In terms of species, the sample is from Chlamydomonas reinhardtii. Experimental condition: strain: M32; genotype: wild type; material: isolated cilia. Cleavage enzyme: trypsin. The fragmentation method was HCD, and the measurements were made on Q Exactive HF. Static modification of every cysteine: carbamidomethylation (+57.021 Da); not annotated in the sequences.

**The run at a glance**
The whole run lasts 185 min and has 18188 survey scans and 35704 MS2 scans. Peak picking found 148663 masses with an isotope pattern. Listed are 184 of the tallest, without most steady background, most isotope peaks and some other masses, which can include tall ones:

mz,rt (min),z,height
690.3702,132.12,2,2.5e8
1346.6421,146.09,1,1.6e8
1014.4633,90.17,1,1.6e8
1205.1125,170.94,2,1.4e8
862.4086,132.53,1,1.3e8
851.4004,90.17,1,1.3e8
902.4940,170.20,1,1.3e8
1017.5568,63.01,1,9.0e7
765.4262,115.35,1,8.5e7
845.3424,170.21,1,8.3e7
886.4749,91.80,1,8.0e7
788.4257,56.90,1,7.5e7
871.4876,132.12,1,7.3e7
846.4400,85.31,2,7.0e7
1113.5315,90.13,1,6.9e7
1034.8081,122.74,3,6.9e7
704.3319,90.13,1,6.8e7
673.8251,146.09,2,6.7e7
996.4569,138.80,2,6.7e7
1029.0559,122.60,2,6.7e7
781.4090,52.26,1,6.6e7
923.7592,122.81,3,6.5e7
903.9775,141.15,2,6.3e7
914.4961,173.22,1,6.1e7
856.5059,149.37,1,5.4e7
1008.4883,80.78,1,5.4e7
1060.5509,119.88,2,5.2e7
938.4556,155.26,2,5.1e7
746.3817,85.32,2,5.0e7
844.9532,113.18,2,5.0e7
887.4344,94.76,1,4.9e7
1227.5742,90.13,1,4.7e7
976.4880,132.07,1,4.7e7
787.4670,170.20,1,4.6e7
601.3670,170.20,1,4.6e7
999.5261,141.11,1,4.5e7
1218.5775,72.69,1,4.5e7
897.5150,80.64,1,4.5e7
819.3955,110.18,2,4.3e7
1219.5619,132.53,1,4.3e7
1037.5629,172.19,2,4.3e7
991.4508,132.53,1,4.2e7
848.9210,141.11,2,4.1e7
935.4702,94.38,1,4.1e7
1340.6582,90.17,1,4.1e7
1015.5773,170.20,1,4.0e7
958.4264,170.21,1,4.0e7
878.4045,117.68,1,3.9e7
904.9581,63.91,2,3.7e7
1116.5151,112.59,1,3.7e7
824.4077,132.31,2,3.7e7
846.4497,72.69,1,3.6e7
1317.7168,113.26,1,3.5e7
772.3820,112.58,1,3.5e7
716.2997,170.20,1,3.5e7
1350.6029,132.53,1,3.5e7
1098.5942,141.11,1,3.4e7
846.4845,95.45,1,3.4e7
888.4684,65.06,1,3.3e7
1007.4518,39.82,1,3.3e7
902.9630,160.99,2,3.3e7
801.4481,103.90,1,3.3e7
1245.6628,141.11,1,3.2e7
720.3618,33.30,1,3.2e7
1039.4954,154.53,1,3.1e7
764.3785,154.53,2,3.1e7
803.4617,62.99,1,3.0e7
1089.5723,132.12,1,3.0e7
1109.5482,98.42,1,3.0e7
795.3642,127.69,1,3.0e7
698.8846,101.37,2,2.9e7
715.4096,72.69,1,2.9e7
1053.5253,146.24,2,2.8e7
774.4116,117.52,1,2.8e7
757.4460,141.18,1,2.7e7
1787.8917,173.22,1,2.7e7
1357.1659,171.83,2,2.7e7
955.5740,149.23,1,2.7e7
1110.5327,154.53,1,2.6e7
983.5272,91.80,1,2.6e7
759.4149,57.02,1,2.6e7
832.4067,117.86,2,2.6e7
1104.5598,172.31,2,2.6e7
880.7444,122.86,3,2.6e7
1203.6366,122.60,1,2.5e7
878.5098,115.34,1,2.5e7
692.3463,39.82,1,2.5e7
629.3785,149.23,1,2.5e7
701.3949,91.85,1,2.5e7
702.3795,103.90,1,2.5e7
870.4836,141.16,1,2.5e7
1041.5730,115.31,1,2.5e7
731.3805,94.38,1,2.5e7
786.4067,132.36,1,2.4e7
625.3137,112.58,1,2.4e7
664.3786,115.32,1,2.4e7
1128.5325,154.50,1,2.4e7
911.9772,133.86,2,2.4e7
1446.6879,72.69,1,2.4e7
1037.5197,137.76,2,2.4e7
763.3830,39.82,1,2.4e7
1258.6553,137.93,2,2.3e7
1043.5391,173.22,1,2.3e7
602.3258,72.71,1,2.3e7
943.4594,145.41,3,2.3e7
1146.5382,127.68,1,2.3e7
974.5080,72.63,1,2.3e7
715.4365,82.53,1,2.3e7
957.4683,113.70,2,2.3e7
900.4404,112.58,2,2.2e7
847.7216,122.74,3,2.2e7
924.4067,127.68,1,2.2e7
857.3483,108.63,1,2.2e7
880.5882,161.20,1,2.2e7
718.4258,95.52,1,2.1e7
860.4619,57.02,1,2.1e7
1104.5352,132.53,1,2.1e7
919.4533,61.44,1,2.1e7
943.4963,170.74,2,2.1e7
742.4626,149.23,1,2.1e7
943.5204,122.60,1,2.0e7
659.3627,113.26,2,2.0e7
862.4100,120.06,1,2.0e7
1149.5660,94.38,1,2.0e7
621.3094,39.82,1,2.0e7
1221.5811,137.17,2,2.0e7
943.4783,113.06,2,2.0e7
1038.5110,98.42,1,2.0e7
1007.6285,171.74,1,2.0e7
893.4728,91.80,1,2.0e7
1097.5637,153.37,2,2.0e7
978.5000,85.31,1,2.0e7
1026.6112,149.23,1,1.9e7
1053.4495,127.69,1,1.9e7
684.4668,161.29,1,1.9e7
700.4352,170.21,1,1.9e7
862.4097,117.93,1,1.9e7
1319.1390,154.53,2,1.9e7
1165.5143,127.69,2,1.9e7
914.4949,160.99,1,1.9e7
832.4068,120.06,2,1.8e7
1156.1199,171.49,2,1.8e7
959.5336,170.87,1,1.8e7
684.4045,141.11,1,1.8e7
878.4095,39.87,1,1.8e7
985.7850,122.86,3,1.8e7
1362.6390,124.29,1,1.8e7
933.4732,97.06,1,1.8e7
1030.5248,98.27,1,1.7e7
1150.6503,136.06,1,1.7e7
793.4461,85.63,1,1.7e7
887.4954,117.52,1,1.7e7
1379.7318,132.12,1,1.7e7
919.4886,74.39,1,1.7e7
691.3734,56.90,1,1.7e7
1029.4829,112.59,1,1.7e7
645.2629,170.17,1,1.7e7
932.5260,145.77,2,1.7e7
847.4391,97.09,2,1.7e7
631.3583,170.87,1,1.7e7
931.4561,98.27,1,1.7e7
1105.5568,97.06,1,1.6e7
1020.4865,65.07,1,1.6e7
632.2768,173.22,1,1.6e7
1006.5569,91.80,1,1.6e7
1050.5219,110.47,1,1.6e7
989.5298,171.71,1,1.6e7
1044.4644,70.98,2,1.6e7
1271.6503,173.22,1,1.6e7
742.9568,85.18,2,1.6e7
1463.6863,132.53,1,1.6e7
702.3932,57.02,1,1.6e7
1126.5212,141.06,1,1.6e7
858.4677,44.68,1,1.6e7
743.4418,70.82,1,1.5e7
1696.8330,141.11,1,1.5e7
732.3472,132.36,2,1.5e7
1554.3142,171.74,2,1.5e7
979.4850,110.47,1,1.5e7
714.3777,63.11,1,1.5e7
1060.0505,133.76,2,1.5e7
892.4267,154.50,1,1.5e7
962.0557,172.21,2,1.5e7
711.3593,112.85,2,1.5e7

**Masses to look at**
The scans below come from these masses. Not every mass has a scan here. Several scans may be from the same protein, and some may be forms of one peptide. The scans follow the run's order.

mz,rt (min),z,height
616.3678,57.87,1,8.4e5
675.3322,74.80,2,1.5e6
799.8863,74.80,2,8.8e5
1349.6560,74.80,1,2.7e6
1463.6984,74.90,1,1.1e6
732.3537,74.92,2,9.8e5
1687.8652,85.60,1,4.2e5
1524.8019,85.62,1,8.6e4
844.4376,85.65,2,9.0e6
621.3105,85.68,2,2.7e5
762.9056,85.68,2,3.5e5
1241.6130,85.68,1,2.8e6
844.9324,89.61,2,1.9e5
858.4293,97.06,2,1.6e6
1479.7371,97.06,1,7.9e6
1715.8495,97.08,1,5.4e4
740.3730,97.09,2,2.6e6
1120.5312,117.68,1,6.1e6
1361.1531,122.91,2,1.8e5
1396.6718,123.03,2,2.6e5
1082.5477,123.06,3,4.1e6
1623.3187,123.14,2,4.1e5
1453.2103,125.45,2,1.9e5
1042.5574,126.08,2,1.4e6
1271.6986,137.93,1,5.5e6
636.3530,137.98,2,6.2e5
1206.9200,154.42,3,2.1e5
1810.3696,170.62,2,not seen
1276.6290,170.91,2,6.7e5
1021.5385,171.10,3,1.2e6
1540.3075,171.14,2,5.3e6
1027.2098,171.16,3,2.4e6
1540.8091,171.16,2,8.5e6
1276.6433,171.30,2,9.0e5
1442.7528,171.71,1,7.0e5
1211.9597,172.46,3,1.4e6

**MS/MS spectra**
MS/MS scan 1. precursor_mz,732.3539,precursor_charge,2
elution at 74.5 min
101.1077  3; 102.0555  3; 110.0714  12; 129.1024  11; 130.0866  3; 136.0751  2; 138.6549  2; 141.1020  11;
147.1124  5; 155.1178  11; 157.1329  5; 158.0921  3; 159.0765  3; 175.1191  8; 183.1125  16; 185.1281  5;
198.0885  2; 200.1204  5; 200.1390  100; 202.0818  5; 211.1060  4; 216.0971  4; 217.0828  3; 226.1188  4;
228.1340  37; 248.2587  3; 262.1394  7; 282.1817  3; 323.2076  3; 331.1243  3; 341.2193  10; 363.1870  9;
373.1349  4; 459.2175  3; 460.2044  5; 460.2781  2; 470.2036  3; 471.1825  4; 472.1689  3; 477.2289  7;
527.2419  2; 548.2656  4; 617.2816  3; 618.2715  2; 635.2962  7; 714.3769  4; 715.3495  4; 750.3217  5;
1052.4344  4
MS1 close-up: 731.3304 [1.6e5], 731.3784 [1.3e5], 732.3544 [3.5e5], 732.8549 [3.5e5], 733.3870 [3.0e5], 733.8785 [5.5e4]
Leading candidate: NILASNTDSANTDK
Posterior probability: 99%
Source protein: Uncharacterized protein (CHLRE_09g392867v5, A0A2K3DCH9)
Matched peaks: 101.1077 imm(K); 129.1024 y1-H2O; 130.0866 y1-NH3; 147.1124 y1; 157.1329 internal LA-CO; 159.0765 internal AS; 185.1281 internal LA; 198.0885 internal NT-H2O; 200.1390 a2; 202.0818 internal SN; 211.1060 b2-NH3; 216.0971 internal NT; 217.0828 internal TD; 228.1340 b2; 262.1394 y2; 323.2076 b3-H2O; 331.1243 internal NTD; 341.2193 b3; 363.1870 y3; 459.2175 y4-H2O; 460.2044 y4-NH3; 477.2289 y4; 548.2656 y5; 617.2816 y6-H2O; 618.2715 y6-NH3; 635.2962 y6; 714.3769 b7; 750.3217 y7

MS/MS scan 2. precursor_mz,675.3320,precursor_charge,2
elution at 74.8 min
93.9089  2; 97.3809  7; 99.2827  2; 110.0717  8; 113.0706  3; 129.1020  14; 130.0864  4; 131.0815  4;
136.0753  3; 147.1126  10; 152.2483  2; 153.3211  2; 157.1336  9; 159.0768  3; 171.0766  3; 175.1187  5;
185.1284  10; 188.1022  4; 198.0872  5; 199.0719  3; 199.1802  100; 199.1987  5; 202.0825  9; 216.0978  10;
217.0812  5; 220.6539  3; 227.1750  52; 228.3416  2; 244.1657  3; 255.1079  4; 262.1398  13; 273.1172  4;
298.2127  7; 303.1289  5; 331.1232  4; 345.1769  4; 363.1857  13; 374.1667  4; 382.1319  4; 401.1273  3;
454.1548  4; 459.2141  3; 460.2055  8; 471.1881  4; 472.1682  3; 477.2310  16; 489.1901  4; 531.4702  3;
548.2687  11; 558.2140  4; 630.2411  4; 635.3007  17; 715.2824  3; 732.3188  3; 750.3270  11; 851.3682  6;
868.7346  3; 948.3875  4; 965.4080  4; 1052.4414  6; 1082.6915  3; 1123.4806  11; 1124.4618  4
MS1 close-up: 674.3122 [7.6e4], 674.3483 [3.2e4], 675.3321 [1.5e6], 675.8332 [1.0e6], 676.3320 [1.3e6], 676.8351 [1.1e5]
Compared with scan 1, the neutral mass is about 114.04 Da lighter. The peaks in common include scan 1's y1, y2, y3, y4, y5, y6 and y7. Moved by the same mass: that scan's b3 to 227.1750 (b2 here).
Leading candidate: ILASNTDSANTDK
Posterior probability: 99%
Source protein: Uncharacterized protein (CHLRE_09g392867v5, A0A2K3DCH9)
Matched peaks: 129.1020 y1-H2O; 130.0864 y1-NH3; 131.0815 internal AS-CO; 147.1126 y1; 157.1336 internal LA-CO; 159.0768 internal AS; 185.1284 internal LA; 188.1022 internal NT-CO; 198.0872 internal NT-H2O; 199.0719 internal TD-H2O; 199.1802 a2; 202.0825 internal SN; 216.0978 internal NT; 217.0812 internal TD; 227.1750 b2; 255.1079 internal ASN-H2O; 262.1398 y2; 273.1172 internal ASN; 298.2127 b3; 303.1289 internal SNT; 331.1232 internal NTD; 345.1769 y3-H2O; 363.1857 y3; 374.1667 internal ASNT; 459.2141 y4-H2O; 460.2055 y4-NH3; 477.2310 y4; 548.2687 y5; 635.3007 y6; 732.3188 y7-H2O; 750.3270 y7; 851.3682 y8; 948.3875 y9-NH3; 965.4080 y9; 1052.4414 y10; 1123.4806 y11

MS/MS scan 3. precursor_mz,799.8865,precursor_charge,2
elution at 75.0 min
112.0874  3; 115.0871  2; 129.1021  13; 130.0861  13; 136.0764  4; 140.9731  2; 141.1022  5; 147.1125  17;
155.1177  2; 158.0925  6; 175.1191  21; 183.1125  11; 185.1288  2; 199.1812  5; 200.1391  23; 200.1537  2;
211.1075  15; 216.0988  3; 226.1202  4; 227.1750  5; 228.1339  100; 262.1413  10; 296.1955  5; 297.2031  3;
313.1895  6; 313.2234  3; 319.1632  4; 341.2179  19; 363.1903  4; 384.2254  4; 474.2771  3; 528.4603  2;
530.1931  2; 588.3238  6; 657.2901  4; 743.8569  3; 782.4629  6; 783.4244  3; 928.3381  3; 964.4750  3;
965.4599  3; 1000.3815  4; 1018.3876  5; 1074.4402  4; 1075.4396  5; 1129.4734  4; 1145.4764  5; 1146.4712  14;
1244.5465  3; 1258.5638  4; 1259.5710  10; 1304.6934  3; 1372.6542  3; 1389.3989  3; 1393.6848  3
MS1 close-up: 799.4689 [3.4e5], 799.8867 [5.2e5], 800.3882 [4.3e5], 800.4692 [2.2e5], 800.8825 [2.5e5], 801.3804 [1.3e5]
Against scan 1, the neutral mass is about 135.07 Da heavier. Recurring here: scan 1's y1, y2 and y3.
Leading candidate: INILASNTDSANTDK + a sodium ion in place of a proton (+21.982 Da) (site open)
Posterior probability: 90%
Source protein: Uncharacterized protein (CHLRE_09g392867v5, A0A2K3DCH9)
Matched peaks: 129.1021 y1-H2O; 130.0861 y1-NH3; 147.1125 y1; 185.1288 internal LA; 199.1812 internal IL-CO; 200.1391 a2; 211.1075 b2-NH3; 216.0988 internal NT; 227.1750 internal IL; 228.1339 b2; 262.1413 y2; 313.2234 a3; 341.2179 b3; 363.1903 y3; 964.4750 b9; 1074.4402 y10; 1075.4396 y10 13C; 1145.4764 y11; 1258.5638 y12

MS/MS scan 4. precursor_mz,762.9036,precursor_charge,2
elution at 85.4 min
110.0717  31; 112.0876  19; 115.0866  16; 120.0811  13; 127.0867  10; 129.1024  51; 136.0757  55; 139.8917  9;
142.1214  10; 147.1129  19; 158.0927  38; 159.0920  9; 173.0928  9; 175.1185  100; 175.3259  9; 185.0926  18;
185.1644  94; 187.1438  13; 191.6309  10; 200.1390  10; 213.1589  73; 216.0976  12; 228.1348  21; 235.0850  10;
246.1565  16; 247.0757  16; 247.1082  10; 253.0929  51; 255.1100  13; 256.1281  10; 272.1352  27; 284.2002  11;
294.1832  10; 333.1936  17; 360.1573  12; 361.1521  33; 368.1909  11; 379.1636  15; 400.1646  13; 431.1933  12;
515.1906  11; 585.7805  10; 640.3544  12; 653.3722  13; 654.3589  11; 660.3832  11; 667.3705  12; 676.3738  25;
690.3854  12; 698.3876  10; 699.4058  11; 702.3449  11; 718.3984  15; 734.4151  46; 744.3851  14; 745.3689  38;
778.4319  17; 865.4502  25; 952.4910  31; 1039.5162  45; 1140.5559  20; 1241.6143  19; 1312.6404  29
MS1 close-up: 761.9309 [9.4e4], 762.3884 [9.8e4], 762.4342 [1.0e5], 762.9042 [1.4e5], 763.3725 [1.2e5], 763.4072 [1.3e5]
Leading candidate: LVATTSSSGQAYIAR
Posterior probability: 99%
Source protein: Uncharacterized protein (CHLRE_09g392867v5, A0A2K3DCH9)
Matched peaks: 112.0876 imm(R-NH3); 136.0757 imm(Y); 158.0927 y1-NH3; 173.0928 internal AT; 175.1185 y1; 185.1644 a2; 213.1589 b2; 246.1565 y2; 284.2002 b3; 778.4319 y7; 865.4502 y8; 952.4910 y9; 1039.5162 y10; 1140.5559 y11; 1241.6143 y12; 1312.6404 y13

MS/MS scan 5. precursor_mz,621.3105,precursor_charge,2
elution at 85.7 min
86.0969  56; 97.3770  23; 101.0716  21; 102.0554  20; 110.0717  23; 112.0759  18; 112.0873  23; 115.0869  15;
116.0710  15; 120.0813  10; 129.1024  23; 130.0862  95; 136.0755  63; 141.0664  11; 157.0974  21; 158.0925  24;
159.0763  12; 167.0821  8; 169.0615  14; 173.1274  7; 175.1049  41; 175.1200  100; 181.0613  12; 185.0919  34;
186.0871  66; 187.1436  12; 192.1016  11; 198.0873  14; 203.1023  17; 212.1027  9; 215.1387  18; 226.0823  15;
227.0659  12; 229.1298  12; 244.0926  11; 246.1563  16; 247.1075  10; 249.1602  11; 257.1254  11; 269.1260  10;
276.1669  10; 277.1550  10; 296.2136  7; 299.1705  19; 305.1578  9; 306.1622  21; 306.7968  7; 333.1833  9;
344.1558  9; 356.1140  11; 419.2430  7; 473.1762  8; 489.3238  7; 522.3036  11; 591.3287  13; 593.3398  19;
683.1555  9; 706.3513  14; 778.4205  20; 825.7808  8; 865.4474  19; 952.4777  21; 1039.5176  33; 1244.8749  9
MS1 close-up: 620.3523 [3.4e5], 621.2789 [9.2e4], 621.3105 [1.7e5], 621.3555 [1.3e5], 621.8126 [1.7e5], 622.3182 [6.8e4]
Against scan 4, the neutral mass is about 283.19 Da lighter. The two peak together, so the shorter may have broken off the longer in the ion source. The peaks in common include scan 4's y1, y2, y7, y8, y9 and y10.
Leading candidate: TTSSSGQAYIAR
Posterior probability: 99%
Source protein: Uncharacterized protein (CHLRE_09g392867v5, A0A2K3DCH9)
Matched peaks: 86.0969 imm(L/I); 101.0716 imm(Q); 112.0873 imm(R-NH3); 136.0755 imm(Y); 158.0925 y1-NH3; 175.1049 a2; 175.1200 y1; 185.0919 b2-H2O; 203.1023 b2; 229.1298 y2-NH3; 246.1563 y2; 257.1254 internal GQA; 344.1558 internal SGQA; 522.3036 y4; 593.3398 y5; 778.4205 y7; 865.4474 y8; 952.4777 y9; 1039.5176 y10

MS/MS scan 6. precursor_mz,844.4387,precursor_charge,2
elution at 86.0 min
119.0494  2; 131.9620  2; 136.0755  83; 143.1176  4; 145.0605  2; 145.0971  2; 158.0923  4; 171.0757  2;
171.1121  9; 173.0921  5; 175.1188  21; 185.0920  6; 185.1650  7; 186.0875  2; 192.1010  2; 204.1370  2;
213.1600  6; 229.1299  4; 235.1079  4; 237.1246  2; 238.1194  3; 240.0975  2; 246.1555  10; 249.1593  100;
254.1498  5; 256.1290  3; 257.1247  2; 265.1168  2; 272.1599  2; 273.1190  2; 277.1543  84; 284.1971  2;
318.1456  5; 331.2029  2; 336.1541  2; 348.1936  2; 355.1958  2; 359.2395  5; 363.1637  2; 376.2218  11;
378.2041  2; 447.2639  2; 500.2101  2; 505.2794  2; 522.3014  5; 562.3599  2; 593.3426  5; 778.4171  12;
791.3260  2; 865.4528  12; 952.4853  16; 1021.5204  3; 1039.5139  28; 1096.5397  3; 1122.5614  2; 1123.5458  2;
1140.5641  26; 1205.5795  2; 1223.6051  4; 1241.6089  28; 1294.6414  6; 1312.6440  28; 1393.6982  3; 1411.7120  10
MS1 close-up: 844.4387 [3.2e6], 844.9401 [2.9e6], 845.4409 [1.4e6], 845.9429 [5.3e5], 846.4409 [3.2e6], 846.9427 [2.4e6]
Against scan 4, the neutral mass is about 163.07 Da heavier. The two peak together, so the shorter may have broken off the longer in the ion source. The peaks in common include scan 4's y2, y7, y8, y9, y10, y11, y12 and y13. Moved by the same mass: that scan's b2 to 376.2218 (b3 here), b3 to 447.2639 (b4 here).
Leading candidate: YLVATTSSSGQAYIAR
Posterior probability: 99%
Source protein: Uncharacterized protein (CHLRE_09g392867v5, A0A2K3DCH9)
Matched peaks: 136.0755 imm(Y); 143.1176 internal VA-CO; 145.0605 internal SG; 145.0971 internal AT-CO; 158.0923 y1-NH3; 171.1121 internal VA; 173.0921 internal AT; 175.1188 y1; 185.1650 internal LV-CO; 186.0875 internal GQ; 213.1600 internal LV; 229.1299 y2-NH3; 235.1079 internal AY; 246.1555 y2; 249.1593 a2; 254.1498 internal VAT-H2O; 257.1247 internal GQA; 272.1599 internal VAT; 273.1190 internal SGQ; 277.1543 b2; 284.1971 internal LVA; 348.1936 internal AYI; 359.2395 y3; 363.1637 internal QAY; 376.2218 b3; 447.2639 b4; 505.2794 y4-NH3; 522.3014 y4; 593.3426 y5; 778.4171 y7; 865.4528 y8; 952.4853 y9; 1039.5139 y10; 1122.5614 y11-H2O; 1123.5458 y11-NH3; 1140.5641 y11; 1223.6051 y12-H2O; 1241.6089 y12; 1294.6414 y13-H2O; 1312.6440 y13; 1393.6982 y14-H2O; 1411.7120 y14

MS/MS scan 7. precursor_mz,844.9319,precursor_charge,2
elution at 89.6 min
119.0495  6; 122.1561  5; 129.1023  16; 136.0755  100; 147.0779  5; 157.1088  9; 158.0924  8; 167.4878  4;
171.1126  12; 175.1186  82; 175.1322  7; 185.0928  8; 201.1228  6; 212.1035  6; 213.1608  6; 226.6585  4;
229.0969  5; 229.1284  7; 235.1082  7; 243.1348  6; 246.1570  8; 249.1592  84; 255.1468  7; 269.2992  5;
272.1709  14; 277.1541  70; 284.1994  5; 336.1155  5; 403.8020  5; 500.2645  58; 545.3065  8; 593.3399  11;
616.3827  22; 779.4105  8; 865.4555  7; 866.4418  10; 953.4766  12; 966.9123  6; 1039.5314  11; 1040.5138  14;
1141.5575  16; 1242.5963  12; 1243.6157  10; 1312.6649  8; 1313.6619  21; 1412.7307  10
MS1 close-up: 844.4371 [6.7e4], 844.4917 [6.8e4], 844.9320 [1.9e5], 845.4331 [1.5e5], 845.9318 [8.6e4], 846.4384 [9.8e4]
Against scan 6, the neutral mass is about 0.99 Da heavier. The peaks in common include scan 6's b2, y1, y2 and y5. Moved by the same mass: scan 6's y7 to 779.4105, y8 to 866.4418, y9 to 953.4766, y10 to 1040.5138, y11 to 1141.5575.
Leading candidate: YLVATTSSSGQ(deam)AYIAR
Posterior probability: 95%
Source protein: Uncharacterized protein (CHLRE_09g392867v5, A0A2K3DCH9)
Matched peaks: 136.0755 imm(Y); 157.1088 y1-H2O; 158.0924 y1-NH3; 171.1126 internal VA; 175.1186 y1; 213.1608 internal LV; 229.1284 y2-NH3; 235.1082 internal AY; 246.1570 y2; 249.1592 a2; 277.1541 b2; 284.1994 internal LVA; 593.3399 y5; 779.4105 y7; 866.4418 y8; 953.4766 y9; 1040.5138 y10; 1141.5575 y11; 1242.5963 y12

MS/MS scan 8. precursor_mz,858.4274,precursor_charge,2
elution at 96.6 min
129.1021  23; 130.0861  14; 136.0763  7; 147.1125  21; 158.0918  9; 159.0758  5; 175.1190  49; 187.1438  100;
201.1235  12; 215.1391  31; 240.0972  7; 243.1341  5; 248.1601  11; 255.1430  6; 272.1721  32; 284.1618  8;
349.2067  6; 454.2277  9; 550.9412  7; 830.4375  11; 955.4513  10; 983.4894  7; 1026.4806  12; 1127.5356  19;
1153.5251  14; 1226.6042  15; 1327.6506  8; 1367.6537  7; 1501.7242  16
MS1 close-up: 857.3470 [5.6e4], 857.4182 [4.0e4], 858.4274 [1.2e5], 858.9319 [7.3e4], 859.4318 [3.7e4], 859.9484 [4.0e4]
Leading candidate: TISSTVTAPCVLDTTK and a sodium ion in place of a proton (+21.982 Da), position not fixed by the fragments
Posterior probability: 90%
Source protein: Uncharacterized protein (CHLRE_09g392867v5, A0A2K3DCH9)
Matched peaks: 129.1021 y1-H2O; 130.0861 y1-NH3; 147.1125 y1; 187.1438 a2; 201.1235 internal IS; 215.1391 b2; 248.1601 y2; 284.1618 b3-H2O; 349.2067 y3; 955.4513 y8; 1026.4806 y9; 1127.5356 y10; 1226.6042 y11; 1327.6506 y12; 1367.6537 b13; 1501.7242 y14

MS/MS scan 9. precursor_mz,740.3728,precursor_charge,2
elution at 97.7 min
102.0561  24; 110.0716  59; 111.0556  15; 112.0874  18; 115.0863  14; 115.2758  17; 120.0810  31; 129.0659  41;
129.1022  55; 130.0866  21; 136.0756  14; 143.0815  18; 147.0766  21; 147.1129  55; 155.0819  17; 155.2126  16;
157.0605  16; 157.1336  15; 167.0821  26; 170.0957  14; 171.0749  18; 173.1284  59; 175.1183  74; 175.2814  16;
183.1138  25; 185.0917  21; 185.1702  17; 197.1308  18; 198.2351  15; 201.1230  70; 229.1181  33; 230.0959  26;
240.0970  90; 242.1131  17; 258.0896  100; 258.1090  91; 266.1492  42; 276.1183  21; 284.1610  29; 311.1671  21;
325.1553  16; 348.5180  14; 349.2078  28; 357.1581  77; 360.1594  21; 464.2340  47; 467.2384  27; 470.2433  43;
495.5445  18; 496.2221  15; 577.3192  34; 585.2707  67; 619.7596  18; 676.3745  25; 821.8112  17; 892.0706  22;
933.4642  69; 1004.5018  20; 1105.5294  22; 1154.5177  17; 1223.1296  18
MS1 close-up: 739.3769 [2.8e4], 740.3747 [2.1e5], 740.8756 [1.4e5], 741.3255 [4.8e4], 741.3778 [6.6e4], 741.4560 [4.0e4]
Leading candidate: SSTVTAPCVLDTTK
Posterior probability: 99%
Source protein: Uncharacterized protein (CHLRE_09g392867v5, A0A2K3DCH9)
Matched peaks: 129.1022 y1-H2O; 130.0866 y1-NH3; 147.0766 a2; 147.1129 y1; 157.0605 b2-H2O; 258.1090 b3-H2O; 276.1183 b3; 349.2078 y3; 357.1581 internal PCV; 464.2340 y4; 467.2384 y8^2+; 470.2433 internal PCVL; 577.3192 y5; 585.2707 internal PCVLD; 933.4642 y8; 1004.5018 y9

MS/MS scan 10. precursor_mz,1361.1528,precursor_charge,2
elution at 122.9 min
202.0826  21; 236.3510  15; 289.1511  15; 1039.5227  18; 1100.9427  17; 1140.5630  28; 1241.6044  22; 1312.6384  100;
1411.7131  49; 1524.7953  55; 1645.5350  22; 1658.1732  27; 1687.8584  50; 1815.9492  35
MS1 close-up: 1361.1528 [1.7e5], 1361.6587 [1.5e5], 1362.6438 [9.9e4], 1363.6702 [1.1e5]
Against scan 6, this peptide measures about 1033.43 Da heavier. Shared peaks include scan 6's y10, y11, y12, y13 and y14.
Leading candidate: SNTDSANTDKYLVATTSSSGQAYIAR
Posterior probability: 90%
Source protein: Uncharacterized protein (CHLRE_09g392867v5, A0A2K3DCH9)
Matched peaks: 202.0826 b2; 1039.5227 y10; 1140.5630 y11; 1241.6044 y12; 1312.6384 y13; 1411.7131 y14; 1524.7953 y15; 1687.8584 y16; 1815.9492 y17

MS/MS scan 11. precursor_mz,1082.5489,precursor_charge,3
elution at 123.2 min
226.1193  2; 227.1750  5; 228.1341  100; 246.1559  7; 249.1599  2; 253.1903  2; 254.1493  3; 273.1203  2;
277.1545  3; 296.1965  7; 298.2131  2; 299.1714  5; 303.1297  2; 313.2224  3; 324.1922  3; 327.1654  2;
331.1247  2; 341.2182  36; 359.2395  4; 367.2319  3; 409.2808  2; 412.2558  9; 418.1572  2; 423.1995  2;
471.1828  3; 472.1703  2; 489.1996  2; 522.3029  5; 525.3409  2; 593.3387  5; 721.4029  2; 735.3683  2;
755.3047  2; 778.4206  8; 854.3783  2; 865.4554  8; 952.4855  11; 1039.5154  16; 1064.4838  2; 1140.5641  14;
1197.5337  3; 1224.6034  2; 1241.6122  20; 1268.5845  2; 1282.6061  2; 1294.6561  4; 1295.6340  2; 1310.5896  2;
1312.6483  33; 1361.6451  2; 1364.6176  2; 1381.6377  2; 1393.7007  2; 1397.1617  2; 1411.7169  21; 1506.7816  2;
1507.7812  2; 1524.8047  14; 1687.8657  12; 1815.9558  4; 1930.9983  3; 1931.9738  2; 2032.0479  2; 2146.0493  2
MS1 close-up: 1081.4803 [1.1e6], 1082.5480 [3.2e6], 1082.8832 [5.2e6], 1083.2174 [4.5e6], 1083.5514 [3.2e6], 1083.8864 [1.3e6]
Relative to scan 10, the neutral mass is about 524.33 Da heavier. Shared peaks include that scan's y10, y11, y12, y13, y14, y15, y16 and y17.
Leading candidate: INILASNTDSANTDKYLVATTSSSGQAYIAR
Posterior probability: 98%
Source protein: Uncharacterized protein (CHLRE_09g392867v5, A0A2K3DCH9)
Matched peaks: 227.1750 internal IL; 228.1341 b2; 246.1559 y2; 249.1599 internal YL-CO; 273.1203 internal ASN; 277.1545 internal YL; 298.2131 internal ILA; 303.1297 internal SNT; 313.2224 a3; 324.1922 b3-NH3; 331.1247 internal NTD; 341.2182 b3; 359.2395 y3; 412.2558 internal NILA; 418.1572 internal SNTD; 522.3029 y4; 525.3409 b5; 593.3387 y5; 721.4029 y6; 778.4206 y7; 865.4554 y8; 952.4855 y9; 1039.5154 y10; 1140.5641 y11; 1241.6122 y12; 1312.6483 y13; 1393.7007 y14-H2O; 1411.7169 y14; 1506.7816 y15-H2O; 1507.7812 y15-NH3; 1524.8047 y15; 1687.8657 y16; 1815.9558 y17; 1930.9983 y18; 2032.0479 y19

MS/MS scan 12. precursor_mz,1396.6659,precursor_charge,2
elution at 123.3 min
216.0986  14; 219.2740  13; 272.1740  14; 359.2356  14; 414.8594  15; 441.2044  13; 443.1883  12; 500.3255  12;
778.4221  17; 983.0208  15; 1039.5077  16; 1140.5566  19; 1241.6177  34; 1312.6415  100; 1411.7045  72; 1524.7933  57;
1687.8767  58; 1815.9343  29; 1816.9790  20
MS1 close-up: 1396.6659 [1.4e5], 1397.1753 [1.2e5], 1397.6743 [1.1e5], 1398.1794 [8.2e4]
Compared with scan 10, the neutral mass is about 71.03 Da heavier. The peaks in common include that scan's y10, y11, y12, y13, y14, y15, y16 and y17.
Leading candidate: ASNTDSANTDKYLVATTSSSGQAYIAR
Posterior probability: 90%
Source protein: Uncharacterized protein (CHLRE_09g392867v5, A0A2K3DCH9)
Matched peaks: 216.0986 internal NT; 359.2356 y3; 778.4221 y7; 1039.5077 y10; 1140.5566 y11; 1241.6177 y12; 1312.6415 y13; 1411.7045 y14; 1524.7933 y15; 1687.8767 y16; 1815.9343 y17

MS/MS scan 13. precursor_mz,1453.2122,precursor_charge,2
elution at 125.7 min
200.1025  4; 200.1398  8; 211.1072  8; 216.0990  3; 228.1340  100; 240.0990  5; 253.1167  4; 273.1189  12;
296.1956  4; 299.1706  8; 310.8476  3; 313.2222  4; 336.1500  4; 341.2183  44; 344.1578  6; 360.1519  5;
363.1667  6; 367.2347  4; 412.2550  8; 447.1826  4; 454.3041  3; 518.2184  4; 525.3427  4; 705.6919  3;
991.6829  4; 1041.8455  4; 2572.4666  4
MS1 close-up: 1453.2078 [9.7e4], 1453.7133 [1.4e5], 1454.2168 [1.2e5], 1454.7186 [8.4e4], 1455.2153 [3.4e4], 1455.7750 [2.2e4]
Against scan 11, this peptide measures about 340.22 Da lighter. The peaks in common include that scan's b2, b3 and b5. Moved by the same mass: that scan's y5 to 253.1167 (y2 here).
Leading candidate: INILASNTDSANTDKYLVATTSSSGQAY
Posterior probability: 60%
Other contenders: none of these, probability 40%
Source protein: Uncharacterized protein (CHLRE_09g392867v5, A0A2K3DCH9), if the peptide is right
Matched peaks: 200.1025 internal QA; 200.1398 a2; 211.1072 b2-NH3; 216.0990 internal NT; 228.1340 b2; 253.1167 y2; 273.1189 internal ASN; 313.2222 a3; 341.2183 b3; 344.1578 internal SGQA; 360.1519 internal SSGQ; 363.1667 y3-H2O; 412.2550 internal NILA; 454.3041 b4; 525.3427 b5

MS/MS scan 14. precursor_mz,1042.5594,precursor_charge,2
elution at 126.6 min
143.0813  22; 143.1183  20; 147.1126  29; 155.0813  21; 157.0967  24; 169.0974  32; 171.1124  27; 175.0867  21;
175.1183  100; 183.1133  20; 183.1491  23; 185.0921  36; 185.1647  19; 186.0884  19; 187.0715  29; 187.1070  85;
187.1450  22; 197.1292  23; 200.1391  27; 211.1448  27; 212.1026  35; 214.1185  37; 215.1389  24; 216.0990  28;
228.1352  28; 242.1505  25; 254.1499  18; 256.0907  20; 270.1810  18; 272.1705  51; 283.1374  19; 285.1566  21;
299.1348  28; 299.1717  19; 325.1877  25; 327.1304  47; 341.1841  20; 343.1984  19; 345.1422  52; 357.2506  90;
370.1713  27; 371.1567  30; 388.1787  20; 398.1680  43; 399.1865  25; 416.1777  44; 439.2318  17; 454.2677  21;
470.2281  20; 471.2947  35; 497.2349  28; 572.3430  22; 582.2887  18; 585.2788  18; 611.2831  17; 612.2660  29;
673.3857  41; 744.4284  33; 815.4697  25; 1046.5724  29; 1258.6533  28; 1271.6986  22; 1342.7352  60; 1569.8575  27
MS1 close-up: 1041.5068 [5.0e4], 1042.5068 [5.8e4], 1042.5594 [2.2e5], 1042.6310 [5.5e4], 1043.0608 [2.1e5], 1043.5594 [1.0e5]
Leading candidate: AGTDAVNIAAANSLAATTNPLK
Posterior probability: 99%
Source protein: Uncharacterized protein (CHLRE_09g392867v5, A0A2K3DCH9)
Matched peaks: 147.1126 y1; 212.1026 b3-H2O; 214.1185 internal AAA; 285.1566 internal AVN; 299.1717 internal NIA; 325.1877 internal NPL; 327.1304 b4-H2O; 343.1984 internal SLAA; 345.1422 b4; 357.2506 y3; 398.1680 b5-H2O; 416.1777 b5; 454.2677 y4-NH3; 471.2947 y4; 497.2349 b6-H2O; 572.3430 y5; 611.2831 b7-H2O; 612.2660 b7-NH3; 673.3857 y6; 744.4284 y7; 815.4697 y8; 1271.6986 y13; 1342.7352 y14; 1569.8575 y16

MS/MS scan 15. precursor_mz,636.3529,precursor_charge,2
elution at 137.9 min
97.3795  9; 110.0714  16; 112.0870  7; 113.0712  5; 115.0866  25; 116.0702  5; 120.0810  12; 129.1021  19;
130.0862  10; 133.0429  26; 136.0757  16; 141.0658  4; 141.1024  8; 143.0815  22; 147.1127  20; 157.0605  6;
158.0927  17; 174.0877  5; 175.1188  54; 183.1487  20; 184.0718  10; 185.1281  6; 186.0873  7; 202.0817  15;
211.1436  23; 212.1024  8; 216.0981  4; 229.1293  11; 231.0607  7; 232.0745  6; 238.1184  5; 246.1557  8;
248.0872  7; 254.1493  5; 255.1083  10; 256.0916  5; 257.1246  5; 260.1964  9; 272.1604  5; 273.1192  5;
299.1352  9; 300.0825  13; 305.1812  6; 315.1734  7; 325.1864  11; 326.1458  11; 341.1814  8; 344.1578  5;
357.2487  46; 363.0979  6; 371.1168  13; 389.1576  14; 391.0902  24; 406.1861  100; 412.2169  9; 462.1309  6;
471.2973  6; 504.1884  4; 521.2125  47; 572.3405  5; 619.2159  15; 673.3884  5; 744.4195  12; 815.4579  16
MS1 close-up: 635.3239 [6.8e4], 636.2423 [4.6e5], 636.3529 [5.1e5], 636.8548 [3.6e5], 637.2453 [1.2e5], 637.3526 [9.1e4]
Relative to scan 14, this peptide measures about 812.41 Da lighter. Shared peaks include that scan's y1, y3, y4, y5, y6, y7 and y8.
Leading candidate: AANSLAATTNPLK
Posterior probability: 99%
Source protein: Uncharacterized protein (CHLRE_09g392867v5, A0A2K3DCH9)
Matched peaks: 115.0866 a2; 129.1021 y1-H2O; 130.0862 y1-NH3; 143.0815 b2; 147.1127 y1; 229.1293 a3; 254.1493 internal SLA-H2O; 255.1083 internal ANS-H2O; 257.1246 b3; 260.1964 y2; 272.1604 internal SLA; 273.1192 internal ANS; 325.1864 internal NPL; 326.1458 b4-H2O; 344.1578 b4; 357.2487 y3; 471.2973 y4; 572.3405 y5; 673.3884 y6; 744.4195 y7; 815.4579 y8

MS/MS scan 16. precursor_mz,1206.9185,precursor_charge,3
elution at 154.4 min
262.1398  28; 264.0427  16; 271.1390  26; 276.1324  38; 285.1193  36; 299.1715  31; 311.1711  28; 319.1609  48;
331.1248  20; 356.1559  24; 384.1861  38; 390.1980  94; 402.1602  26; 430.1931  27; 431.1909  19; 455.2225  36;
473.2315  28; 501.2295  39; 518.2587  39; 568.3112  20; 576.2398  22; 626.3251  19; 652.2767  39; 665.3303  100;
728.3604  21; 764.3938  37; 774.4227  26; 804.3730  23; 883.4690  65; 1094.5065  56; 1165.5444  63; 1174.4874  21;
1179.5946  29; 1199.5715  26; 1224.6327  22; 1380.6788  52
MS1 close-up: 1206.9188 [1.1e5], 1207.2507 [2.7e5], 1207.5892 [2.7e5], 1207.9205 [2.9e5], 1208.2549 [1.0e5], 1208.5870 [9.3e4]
Leading candidate: GSGTVALSASGACSLSSSGSTTLTVTLASDQVFQAGDK
Posterior probability: 60%
Other contenders: none of these, probability 40%
Source protein: Uncharacterized protein (CHLRE_09g392867v5, A0A2K3DCH9), if the peptide is right
Matched peaks: 262.1398 y2; 276.1324 internal FQ; 285.1193 b4-H2O; 319.1609 y3; 331.1248 internal SDQ; 384.1861 b5-H2O; 390.1980 y4; 402.1602 internal ASDQ; 430.1931 internal SDQV; 455.2225 b6-H2O; 473.2315 b6; 501.2295 y5-NH3; 518.2587 y5; 568.3112 b7-H2O; 665.3303 y6; 764.3938 y7; 1094.5065 y10; 1165.5444 y11

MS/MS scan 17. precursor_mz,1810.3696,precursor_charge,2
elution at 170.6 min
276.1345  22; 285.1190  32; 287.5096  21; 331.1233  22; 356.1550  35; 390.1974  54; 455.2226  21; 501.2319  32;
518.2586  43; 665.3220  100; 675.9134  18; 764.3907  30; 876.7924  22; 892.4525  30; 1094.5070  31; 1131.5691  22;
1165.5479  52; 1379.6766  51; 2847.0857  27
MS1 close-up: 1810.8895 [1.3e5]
Leading candidate: GSGTVALSASGACSLSSSGSTTLTVTLASDQVFQAGDK picked at isotope +1
Posterior probability: 60%
Other contenders: none of these, probability 40%
Source protein: Uncharacterized protein (CHLRE_09g392867v5, A0A2K3DCH9), if the peptide is right
Matched peaks: 276.1345 internal FQ; 285.1190 b4-H2O; 331.1233 internal SDQ; 390.1974 y4; 455.2226 b6-H2O; 501.2319 y5-NH3; 518.2586 y5; 665.3220 y6; 764.3907 y7; 892.4525 y8; 1094.5070 y10; 1165.5479 y11; 1379.6766 y13

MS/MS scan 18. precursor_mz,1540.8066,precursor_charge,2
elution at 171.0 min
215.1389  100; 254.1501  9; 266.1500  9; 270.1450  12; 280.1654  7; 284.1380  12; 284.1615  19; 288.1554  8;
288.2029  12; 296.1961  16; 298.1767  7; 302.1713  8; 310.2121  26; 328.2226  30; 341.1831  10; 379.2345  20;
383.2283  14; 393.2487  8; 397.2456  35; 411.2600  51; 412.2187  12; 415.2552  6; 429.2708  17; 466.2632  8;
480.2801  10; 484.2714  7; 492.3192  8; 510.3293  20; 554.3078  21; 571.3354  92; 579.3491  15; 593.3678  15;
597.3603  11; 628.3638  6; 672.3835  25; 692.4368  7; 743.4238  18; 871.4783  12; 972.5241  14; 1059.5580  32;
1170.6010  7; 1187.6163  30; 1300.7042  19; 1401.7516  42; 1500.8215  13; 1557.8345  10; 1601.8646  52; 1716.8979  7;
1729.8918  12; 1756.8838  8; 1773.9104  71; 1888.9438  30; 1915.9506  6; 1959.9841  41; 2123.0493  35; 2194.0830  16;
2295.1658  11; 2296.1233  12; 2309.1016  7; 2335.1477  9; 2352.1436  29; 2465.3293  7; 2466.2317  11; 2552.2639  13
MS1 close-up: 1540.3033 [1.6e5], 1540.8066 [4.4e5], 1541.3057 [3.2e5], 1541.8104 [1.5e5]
Leading candidate: TLLTVSLGTAYADGDTVTLQSTQATPWLR picked at isotope +1
Posterior probability: 99%
Source protein: Uncharacterized protein (CHLRE_09g392867v5, A0A2K3DCH9)
Matched peaks: 215.1389 b2; 270.1450 internal ATP; 284.1380 internal PW; 284.1615 internal TVT-H2O; 288.1554 internal TVS; 288.2029 y2; 302.1713 internal TVT; 310.2121 b3-H2O; 328.2226 b3; 411.2600 b4-H2O; 415.2552 internal TVTL; 429.2708 b4; 510.3293 b5-H2O; 554.3078 y4-NH3; 571.3354 y4; 597.3603 b6-H2O; 672.3835 y5; 743.4238 y6; 871.4783 y7; 972.5241 y8; 1059.5580 y9; 1170.6010 y10-NH3; 1187.6163 y10; 1300.7042 y11; 1401.7516 y12; 1500.8215 y13; 1601.8646 y14; 1716.8979 y15; 1756.8838 y16-NH3; 1773.9104 y16; 1888.9438 y17; 1959.9841 y18; 2123.0493 y19; 2194.0830 y20; 2352.1436 y22; 2552.2639 y24

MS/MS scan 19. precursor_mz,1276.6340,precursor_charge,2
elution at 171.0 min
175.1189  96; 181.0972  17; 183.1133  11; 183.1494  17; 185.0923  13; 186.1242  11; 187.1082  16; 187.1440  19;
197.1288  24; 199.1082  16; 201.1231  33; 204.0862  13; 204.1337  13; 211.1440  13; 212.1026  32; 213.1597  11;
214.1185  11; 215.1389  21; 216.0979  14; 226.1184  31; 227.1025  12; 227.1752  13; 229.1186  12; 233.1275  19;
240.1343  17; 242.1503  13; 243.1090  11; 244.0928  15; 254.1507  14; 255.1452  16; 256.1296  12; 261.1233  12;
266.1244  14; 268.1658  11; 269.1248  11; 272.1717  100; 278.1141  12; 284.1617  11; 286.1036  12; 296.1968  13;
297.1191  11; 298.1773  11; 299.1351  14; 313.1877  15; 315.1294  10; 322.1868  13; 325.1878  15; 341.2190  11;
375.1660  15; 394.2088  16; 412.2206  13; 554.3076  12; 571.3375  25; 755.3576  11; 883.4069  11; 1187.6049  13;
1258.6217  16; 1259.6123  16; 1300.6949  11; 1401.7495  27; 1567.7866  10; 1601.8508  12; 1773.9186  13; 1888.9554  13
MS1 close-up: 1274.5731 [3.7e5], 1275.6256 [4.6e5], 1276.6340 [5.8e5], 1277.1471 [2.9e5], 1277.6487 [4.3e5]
Leading candidate: SLGTAYADGDTVTLQSTQATPWLR
Posterior probability: 90%
Source protein: Uncharacterized protein (CHLRE_09g392867v5, A0A2K3DCH9)
Matched peaks: 175.1189 y1; 183.1133 b2-H2O; 201.1231 b2; 240.1343 b3-H2O; 244.0928 internal ADG; 412.2206 b5-H2O; 554.3076 y4-NH3; 571.3375 y4; 1187.6049 y10; 1300.6949 y11; 1401.7495 y12; 1601.8508 y14; 1773.9186 y16; 1888.9554 y17

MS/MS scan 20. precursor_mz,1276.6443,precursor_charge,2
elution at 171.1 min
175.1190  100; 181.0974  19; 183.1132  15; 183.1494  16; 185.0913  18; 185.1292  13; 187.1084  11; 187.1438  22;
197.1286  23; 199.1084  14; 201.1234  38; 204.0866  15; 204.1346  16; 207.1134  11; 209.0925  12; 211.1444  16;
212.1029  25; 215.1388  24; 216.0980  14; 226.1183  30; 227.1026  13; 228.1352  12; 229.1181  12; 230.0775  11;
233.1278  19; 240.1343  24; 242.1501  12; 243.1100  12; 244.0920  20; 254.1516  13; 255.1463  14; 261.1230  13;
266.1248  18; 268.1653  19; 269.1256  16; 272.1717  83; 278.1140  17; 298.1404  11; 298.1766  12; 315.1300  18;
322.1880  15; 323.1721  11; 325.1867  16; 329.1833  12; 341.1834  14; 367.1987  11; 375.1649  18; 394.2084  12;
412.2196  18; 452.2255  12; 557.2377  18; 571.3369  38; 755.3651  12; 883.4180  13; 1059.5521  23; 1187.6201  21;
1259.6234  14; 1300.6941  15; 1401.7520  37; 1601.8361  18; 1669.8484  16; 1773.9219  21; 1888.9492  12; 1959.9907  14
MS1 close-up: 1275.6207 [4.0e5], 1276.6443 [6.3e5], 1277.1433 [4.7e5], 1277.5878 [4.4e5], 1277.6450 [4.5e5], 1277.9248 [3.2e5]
The same precursor as scan 19 and at about the same time. Shared peaks include that scan's b2, y1, y4, y10, y11, y12, y16 and y17.
Leading candidate: SLGTAYADGDTVTLQSTQATPWLR
Posterior probability: 90%
Source protein: Uncharacterized protein (CHLRE_09g392867v5, A0A2K3DCH9)
Matched peaks: 175.1190 y1; 183.1132 b2-H2O; 201.1234 b2; 240.1343 b3-H2O; 244.0920 internal ADG; 329.1833 internal LQS; 341.1834 b4-H2O; 412.2196 b5-H2O; 571.3369 y4; 1059.5521 y9; 1187.6201 y10; 1300.6941 y11; 1401.7520 y12; 1773.9219 y16; 1888.9492 y17; 1959.9907 y18

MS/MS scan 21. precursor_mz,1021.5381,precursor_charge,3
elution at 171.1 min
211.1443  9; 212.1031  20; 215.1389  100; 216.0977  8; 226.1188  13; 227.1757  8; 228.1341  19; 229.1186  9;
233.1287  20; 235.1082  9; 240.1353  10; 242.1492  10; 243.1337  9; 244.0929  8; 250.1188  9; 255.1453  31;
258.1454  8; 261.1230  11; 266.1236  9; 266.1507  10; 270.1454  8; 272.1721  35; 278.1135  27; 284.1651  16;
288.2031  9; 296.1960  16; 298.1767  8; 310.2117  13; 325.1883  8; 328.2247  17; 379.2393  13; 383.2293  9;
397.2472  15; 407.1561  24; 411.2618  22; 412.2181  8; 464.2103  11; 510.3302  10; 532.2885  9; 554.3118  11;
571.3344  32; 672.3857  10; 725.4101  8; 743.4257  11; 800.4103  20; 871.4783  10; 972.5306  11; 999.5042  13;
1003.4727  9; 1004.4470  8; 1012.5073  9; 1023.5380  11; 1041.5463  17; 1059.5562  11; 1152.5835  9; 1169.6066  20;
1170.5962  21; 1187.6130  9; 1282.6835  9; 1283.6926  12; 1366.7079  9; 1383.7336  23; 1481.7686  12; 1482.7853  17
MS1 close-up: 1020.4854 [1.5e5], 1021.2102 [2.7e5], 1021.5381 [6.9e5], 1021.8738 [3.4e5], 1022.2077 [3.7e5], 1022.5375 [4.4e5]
Leading candidate: TLLTVSLGTAYADGDTVTLQ(-nh3)STQATPWLR
Posterior probability: 40%
Other contenders: none of these, probability 60%
Source protein: Uncharacterized protein (CHLRE_09g392867v5, A0A2K3DCH9), if the peptide is right
Matched peaks: 215.1389 b2; 240.1353 internal SLG-H2O; 244.0929 internal ADG; 258.1454 internal SLG; 270.1454 internal ATP; 288.2031 y2; 310.2117 b3-H2O; 328.2247 b3; 407.1561 internal YADG; 411.2618 b4-H2O; 510.3302 b5-H2O; 554.3118 y4-NH3; 571.3344 y4; 672.3857 y5; 725.4101 y6-H2O; 743.4257 y6; 871.4783 y7; 972.5306 y8; 1041.5463 y9-H2O; 1059.5562 y9; 1152.5835 y10-H2O; 1170.5962 y10; 1283.6926 y11; 1366.7079 y12-H2O

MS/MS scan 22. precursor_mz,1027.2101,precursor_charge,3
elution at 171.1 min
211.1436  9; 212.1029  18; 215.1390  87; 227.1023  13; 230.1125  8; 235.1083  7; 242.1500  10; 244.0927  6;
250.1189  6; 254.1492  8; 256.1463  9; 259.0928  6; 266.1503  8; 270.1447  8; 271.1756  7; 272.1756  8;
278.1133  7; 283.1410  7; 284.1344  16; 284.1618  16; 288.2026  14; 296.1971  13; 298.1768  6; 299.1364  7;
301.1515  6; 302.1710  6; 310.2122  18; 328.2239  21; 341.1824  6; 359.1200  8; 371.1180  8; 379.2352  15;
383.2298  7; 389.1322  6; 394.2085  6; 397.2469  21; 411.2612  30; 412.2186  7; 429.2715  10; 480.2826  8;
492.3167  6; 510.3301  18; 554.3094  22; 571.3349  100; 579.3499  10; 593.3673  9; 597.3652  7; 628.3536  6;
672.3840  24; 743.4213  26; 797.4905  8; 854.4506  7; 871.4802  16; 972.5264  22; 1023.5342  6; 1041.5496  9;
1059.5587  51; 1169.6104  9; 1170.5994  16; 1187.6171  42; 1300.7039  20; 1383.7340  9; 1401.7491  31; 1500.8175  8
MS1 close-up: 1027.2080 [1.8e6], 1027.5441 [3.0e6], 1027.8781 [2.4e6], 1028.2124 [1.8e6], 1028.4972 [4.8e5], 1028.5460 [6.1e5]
Compared with scan 20, this peptide measures about 527.33 Da heavier. Recurring here: scan 20's y4, y9, y10, y11 and y12.
Leading candidate: TLLTVSLGTAYADGDTVTLQSTQATPWLR
Posterior probability: 99%
Source protein: Uncharacterized protein (CHLRE_09g392867v5, A0A2K3DCH9)
Matched peaks: 212.1029 internal TQ-H2O; 215.1390 b2; 230.1125 internal TQ; 235.1083 internal AY; 242.1500 internal LQ; 244.0927 internal ADG; 270.1447 internal ATP; 271.1756 y2-NH3; 283.1410 internal TQA-H2O; 284.1618 internal TVT-H2O; 288.2026 y2; 301.1515 internal TQA; 302.1710 internal TVT; 310.2122 b3-H2O; 328.2239 b3; 359.1200 internal ADGD; 389.1322 internal DGDT; 411.2612 b4-H2O; 429.2715 b4; 510.3301 b5-H2O; 554.3094 y4-NH3; 571.3349 y4; 597.3652 b6-H2O; 672.3840 y5; 743.4213 y6; 854.4506 y7-NH3; 871.4802 y7; 972.5264 y8; 1041.5496 y9-H2O; 1059.5587 y9; 1169.6104 y10-H2O; 1170.5994 y10-NH3; 1187.6171 y10; 1300.7039 y11; 1383.7340 y12-H2O; 1401.7491 y12; 1500.8175 y13

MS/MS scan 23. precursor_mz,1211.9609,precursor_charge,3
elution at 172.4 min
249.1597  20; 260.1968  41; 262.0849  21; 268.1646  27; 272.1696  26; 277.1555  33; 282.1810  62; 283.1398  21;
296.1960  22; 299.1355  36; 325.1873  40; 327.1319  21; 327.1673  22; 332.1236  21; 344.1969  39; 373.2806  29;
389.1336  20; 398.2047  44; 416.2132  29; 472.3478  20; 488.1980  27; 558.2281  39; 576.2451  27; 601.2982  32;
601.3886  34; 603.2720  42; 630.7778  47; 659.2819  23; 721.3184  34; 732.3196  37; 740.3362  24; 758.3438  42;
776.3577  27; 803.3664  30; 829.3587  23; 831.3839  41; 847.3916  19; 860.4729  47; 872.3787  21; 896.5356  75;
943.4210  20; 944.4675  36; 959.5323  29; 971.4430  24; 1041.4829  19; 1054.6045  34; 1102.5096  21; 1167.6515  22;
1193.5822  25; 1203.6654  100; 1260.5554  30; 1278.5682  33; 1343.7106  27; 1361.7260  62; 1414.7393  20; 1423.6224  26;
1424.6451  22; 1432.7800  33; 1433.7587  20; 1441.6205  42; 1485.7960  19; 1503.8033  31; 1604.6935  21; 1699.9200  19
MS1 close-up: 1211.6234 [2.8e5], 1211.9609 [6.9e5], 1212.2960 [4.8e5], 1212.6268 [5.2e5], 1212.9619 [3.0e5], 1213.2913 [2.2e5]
Leading candidate: TVSGACTVASDATGYYLVVTLAAGTPFVSGDEVLIK picked at isotope +1
Posterior probability: 90%
Source protein: Uncharacterized protein (CHLRE_09g392867v5, A0A2K3DCH9)
Matched peaks: 249.1597 internal YL-CO; 260.1968 y2; 262.0849 internal CT; 277.1555 internal YL; 327.1319 internal YY; 327.1673 b4-H2O; 344.1969 internal PFV; 373.2806 y3; 398.2047 b5-H2O; 416.2132 b5; 472.3478 y4; 558.2281 b6-H2O; 576.2451 b6; 601.3886 y5; 603.2720 internal PFVSGD; 659.2819 b7-H2O; 758.3438 b8-H2O; 776.3577 b8; 847.3916 b9; 860.4729 y8; 959.5323 y9; 1203.6654 y11; 1260.5554 b14-H2O; 1278.5682 b14; 1343.7106 y13-H2O; 1361.7260 y13; 1414.7393 y14-H2O; 1423.6224 b15-H2O; 1432.7800 y14; 1441.6205 b15; 1485.7960 y15-H2O; 1503.8033 y15; 1604.6935 b16; 1699.9200 y17-H2O

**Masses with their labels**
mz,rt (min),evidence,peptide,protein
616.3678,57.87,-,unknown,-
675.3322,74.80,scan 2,ILASNTDSANTDK,Uncharacterized protein (A0A2K3DCH9)
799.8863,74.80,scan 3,"INILASNTDSANTDK and a sodium ion in place of a proton (+21.982 Da), position not fixed by the fragments",Uncharacterized protein (A0A2K3DCH9)
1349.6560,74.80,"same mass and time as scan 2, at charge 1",ILASNTDSANTDK,Uncharacterized protein (A0A2K3DCH9)
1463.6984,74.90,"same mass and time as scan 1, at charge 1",NILASNTDSANTDK,Uncharacterized protein (A0A2K3DCH9)
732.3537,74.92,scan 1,NILASNTDSANTDK,Uncharacterized protein (A0A2K3DCH9)
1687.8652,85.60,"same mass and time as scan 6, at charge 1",YLVATTSSSGQAYIAR,Uncharacterized protein (A0A2K3DCH9)
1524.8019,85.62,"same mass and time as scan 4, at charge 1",LVATTSSSGQAYIAR,Uncharacterized protein (A0A2K3DCH9)
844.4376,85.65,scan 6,YLVATTSSSGQAYIAR,Uncharacterized protein (A0A2K3DCH9)
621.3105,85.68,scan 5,TTSSSGQAYIAR,Uncharacterized protein (A0A2K3DCH9)
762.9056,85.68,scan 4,LVATTSSSGQAYIAR,Uncharacterized protein (A0A2K3DCH9)
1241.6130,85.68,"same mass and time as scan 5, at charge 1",TTSSSGQAYIAR,Uncharacterized protein (A0A2K3DCH9)
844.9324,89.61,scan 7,YLVATTSSSGQ(deam)AYIAR,Uncharacterized protein (A0A2K3DCH9)
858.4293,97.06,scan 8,"TISSTVTAPCVLDTTK plus a sodium ion in place of a proton (+21.982 Da), site not determined",Uncharacterized protein (A0A2K3DCH9)
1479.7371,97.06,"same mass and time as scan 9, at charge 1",SSTVTAPCVLDTTK,Uncharacterized protein (A0A2K3DCH9)
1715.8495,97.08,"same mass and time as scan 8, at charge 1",TISSTVTAPCVLDTTK + a sodium ion in place of a proton (+21.982 Da) (site open),Uncharacterized protein (A0A2K3DCH9)
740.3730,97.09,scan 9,SSTVTAPCVLDTTK,Uncharacterized protein (A0A2K3DCH9)
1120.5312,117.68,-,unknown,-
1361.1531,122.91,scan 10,SNTDSANTDKYLVATTSSSGQAYIAR,Uncharacterized protein (A0A2K3DCH9)
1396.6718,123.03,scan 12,ASNTDSANTDKYLVATTSSSGQAYIAR,Uncharacterized protein (A0A2K3DCH9)
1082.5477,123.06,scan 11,INILASNTDSANTDKYLVATTSSSGQAYIAR,Uncharacterized protein (A0A2K3DCH9)
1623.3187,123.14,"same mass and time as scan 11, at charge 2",INILASNTDSANTDKYLVATTSSSGQAYIAR,Uncharacterized protein (A0A2K3DCH9)
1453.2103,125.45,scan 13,INILASNTDSANTDKYLVATTSSSGQAY (uncertain),"Uncharacterized protein (A0A2K3DCH9), if the peptide is right"
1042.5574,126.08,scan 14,AGTDAVNIAAANSLAATTNPLK,Uncharacterized protein (A0A2K3DCH9)
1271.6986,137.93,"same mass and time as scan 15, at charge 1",AANSLAATTNPLK,Uncharacterized protein (A0A2K3DCH9)
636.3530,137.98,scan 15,AANSLAATTNPLK,Uncharacterized protein (A0A2K3DCH9)
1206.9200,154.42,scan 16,GSGTVALSASGACSLSSSGSTTLTVTLASDQVFQAGDK (uncertain),"Uncharacterized protein (A0A2K3DCH9), if the peptide is right"
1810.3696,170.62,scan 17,GSGTVALSASGACSLSSSGSTTLTVTLASDQVFQAGDK picked at isotope +1 (uncertain),"Uncharacterized protein (A0A2K3DCH9), if the peptide is right"
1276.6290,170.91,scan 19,SLGTAYADGDTVTLQSTQATPWLR,Uncharacterized protein (A0A2K3DCH9)
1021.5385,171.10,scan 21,TLLTVSLGTAYADGDTVTLQ(-nh3)STQATPWLR (only a guess),"Uncharacterized protein (A0A2K3DCH9), if the peptide is right"
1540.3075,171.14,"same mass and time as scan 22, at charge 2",TLLTVSLGTAYADGDTVTLQSTQATPWLR,Uncharacterized protein (A0A2K3DCH9)
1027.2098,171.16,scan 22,TLLTVSLGTAYADGDTVTLQSTQATPWLR,Uncharacterized protein (A0A2K3DCH9)
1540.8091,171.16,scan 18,TLLTVSLGTAYADGDTVTLQSTQATPWLR picked at isotope +1,Uncharacterized protein (A0A2K3DCH9)
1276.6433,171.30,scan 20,SLGTAYADGDTVTLQSTQATPWLR,Uncharacterized protein (A0A2K3DCH9)
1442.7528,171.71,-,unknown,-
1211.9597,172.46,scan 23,TVSGACTVASDATGYYLVVTLAAGTPFVSGDEVLIK picked at isotope +1,Uncharacterized protein (A0A2K3DCH9)

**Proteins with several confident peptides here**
- Scans 1, 2, 3, 4, 5, 6, 7, 8, 9, 10, 11, 12, 14, 15, 18, 19, 20, 22 and 23: 16 peptides of Uncharacterized protein (CHLRE_09g392867v5, A0A2K3DCH9). These scans cover residues 3059-3080, 3141-3185, 3292-3322 and 3377-3412 of its 4389 residues. Scans 13, 16, 17 and 21 may belong here too.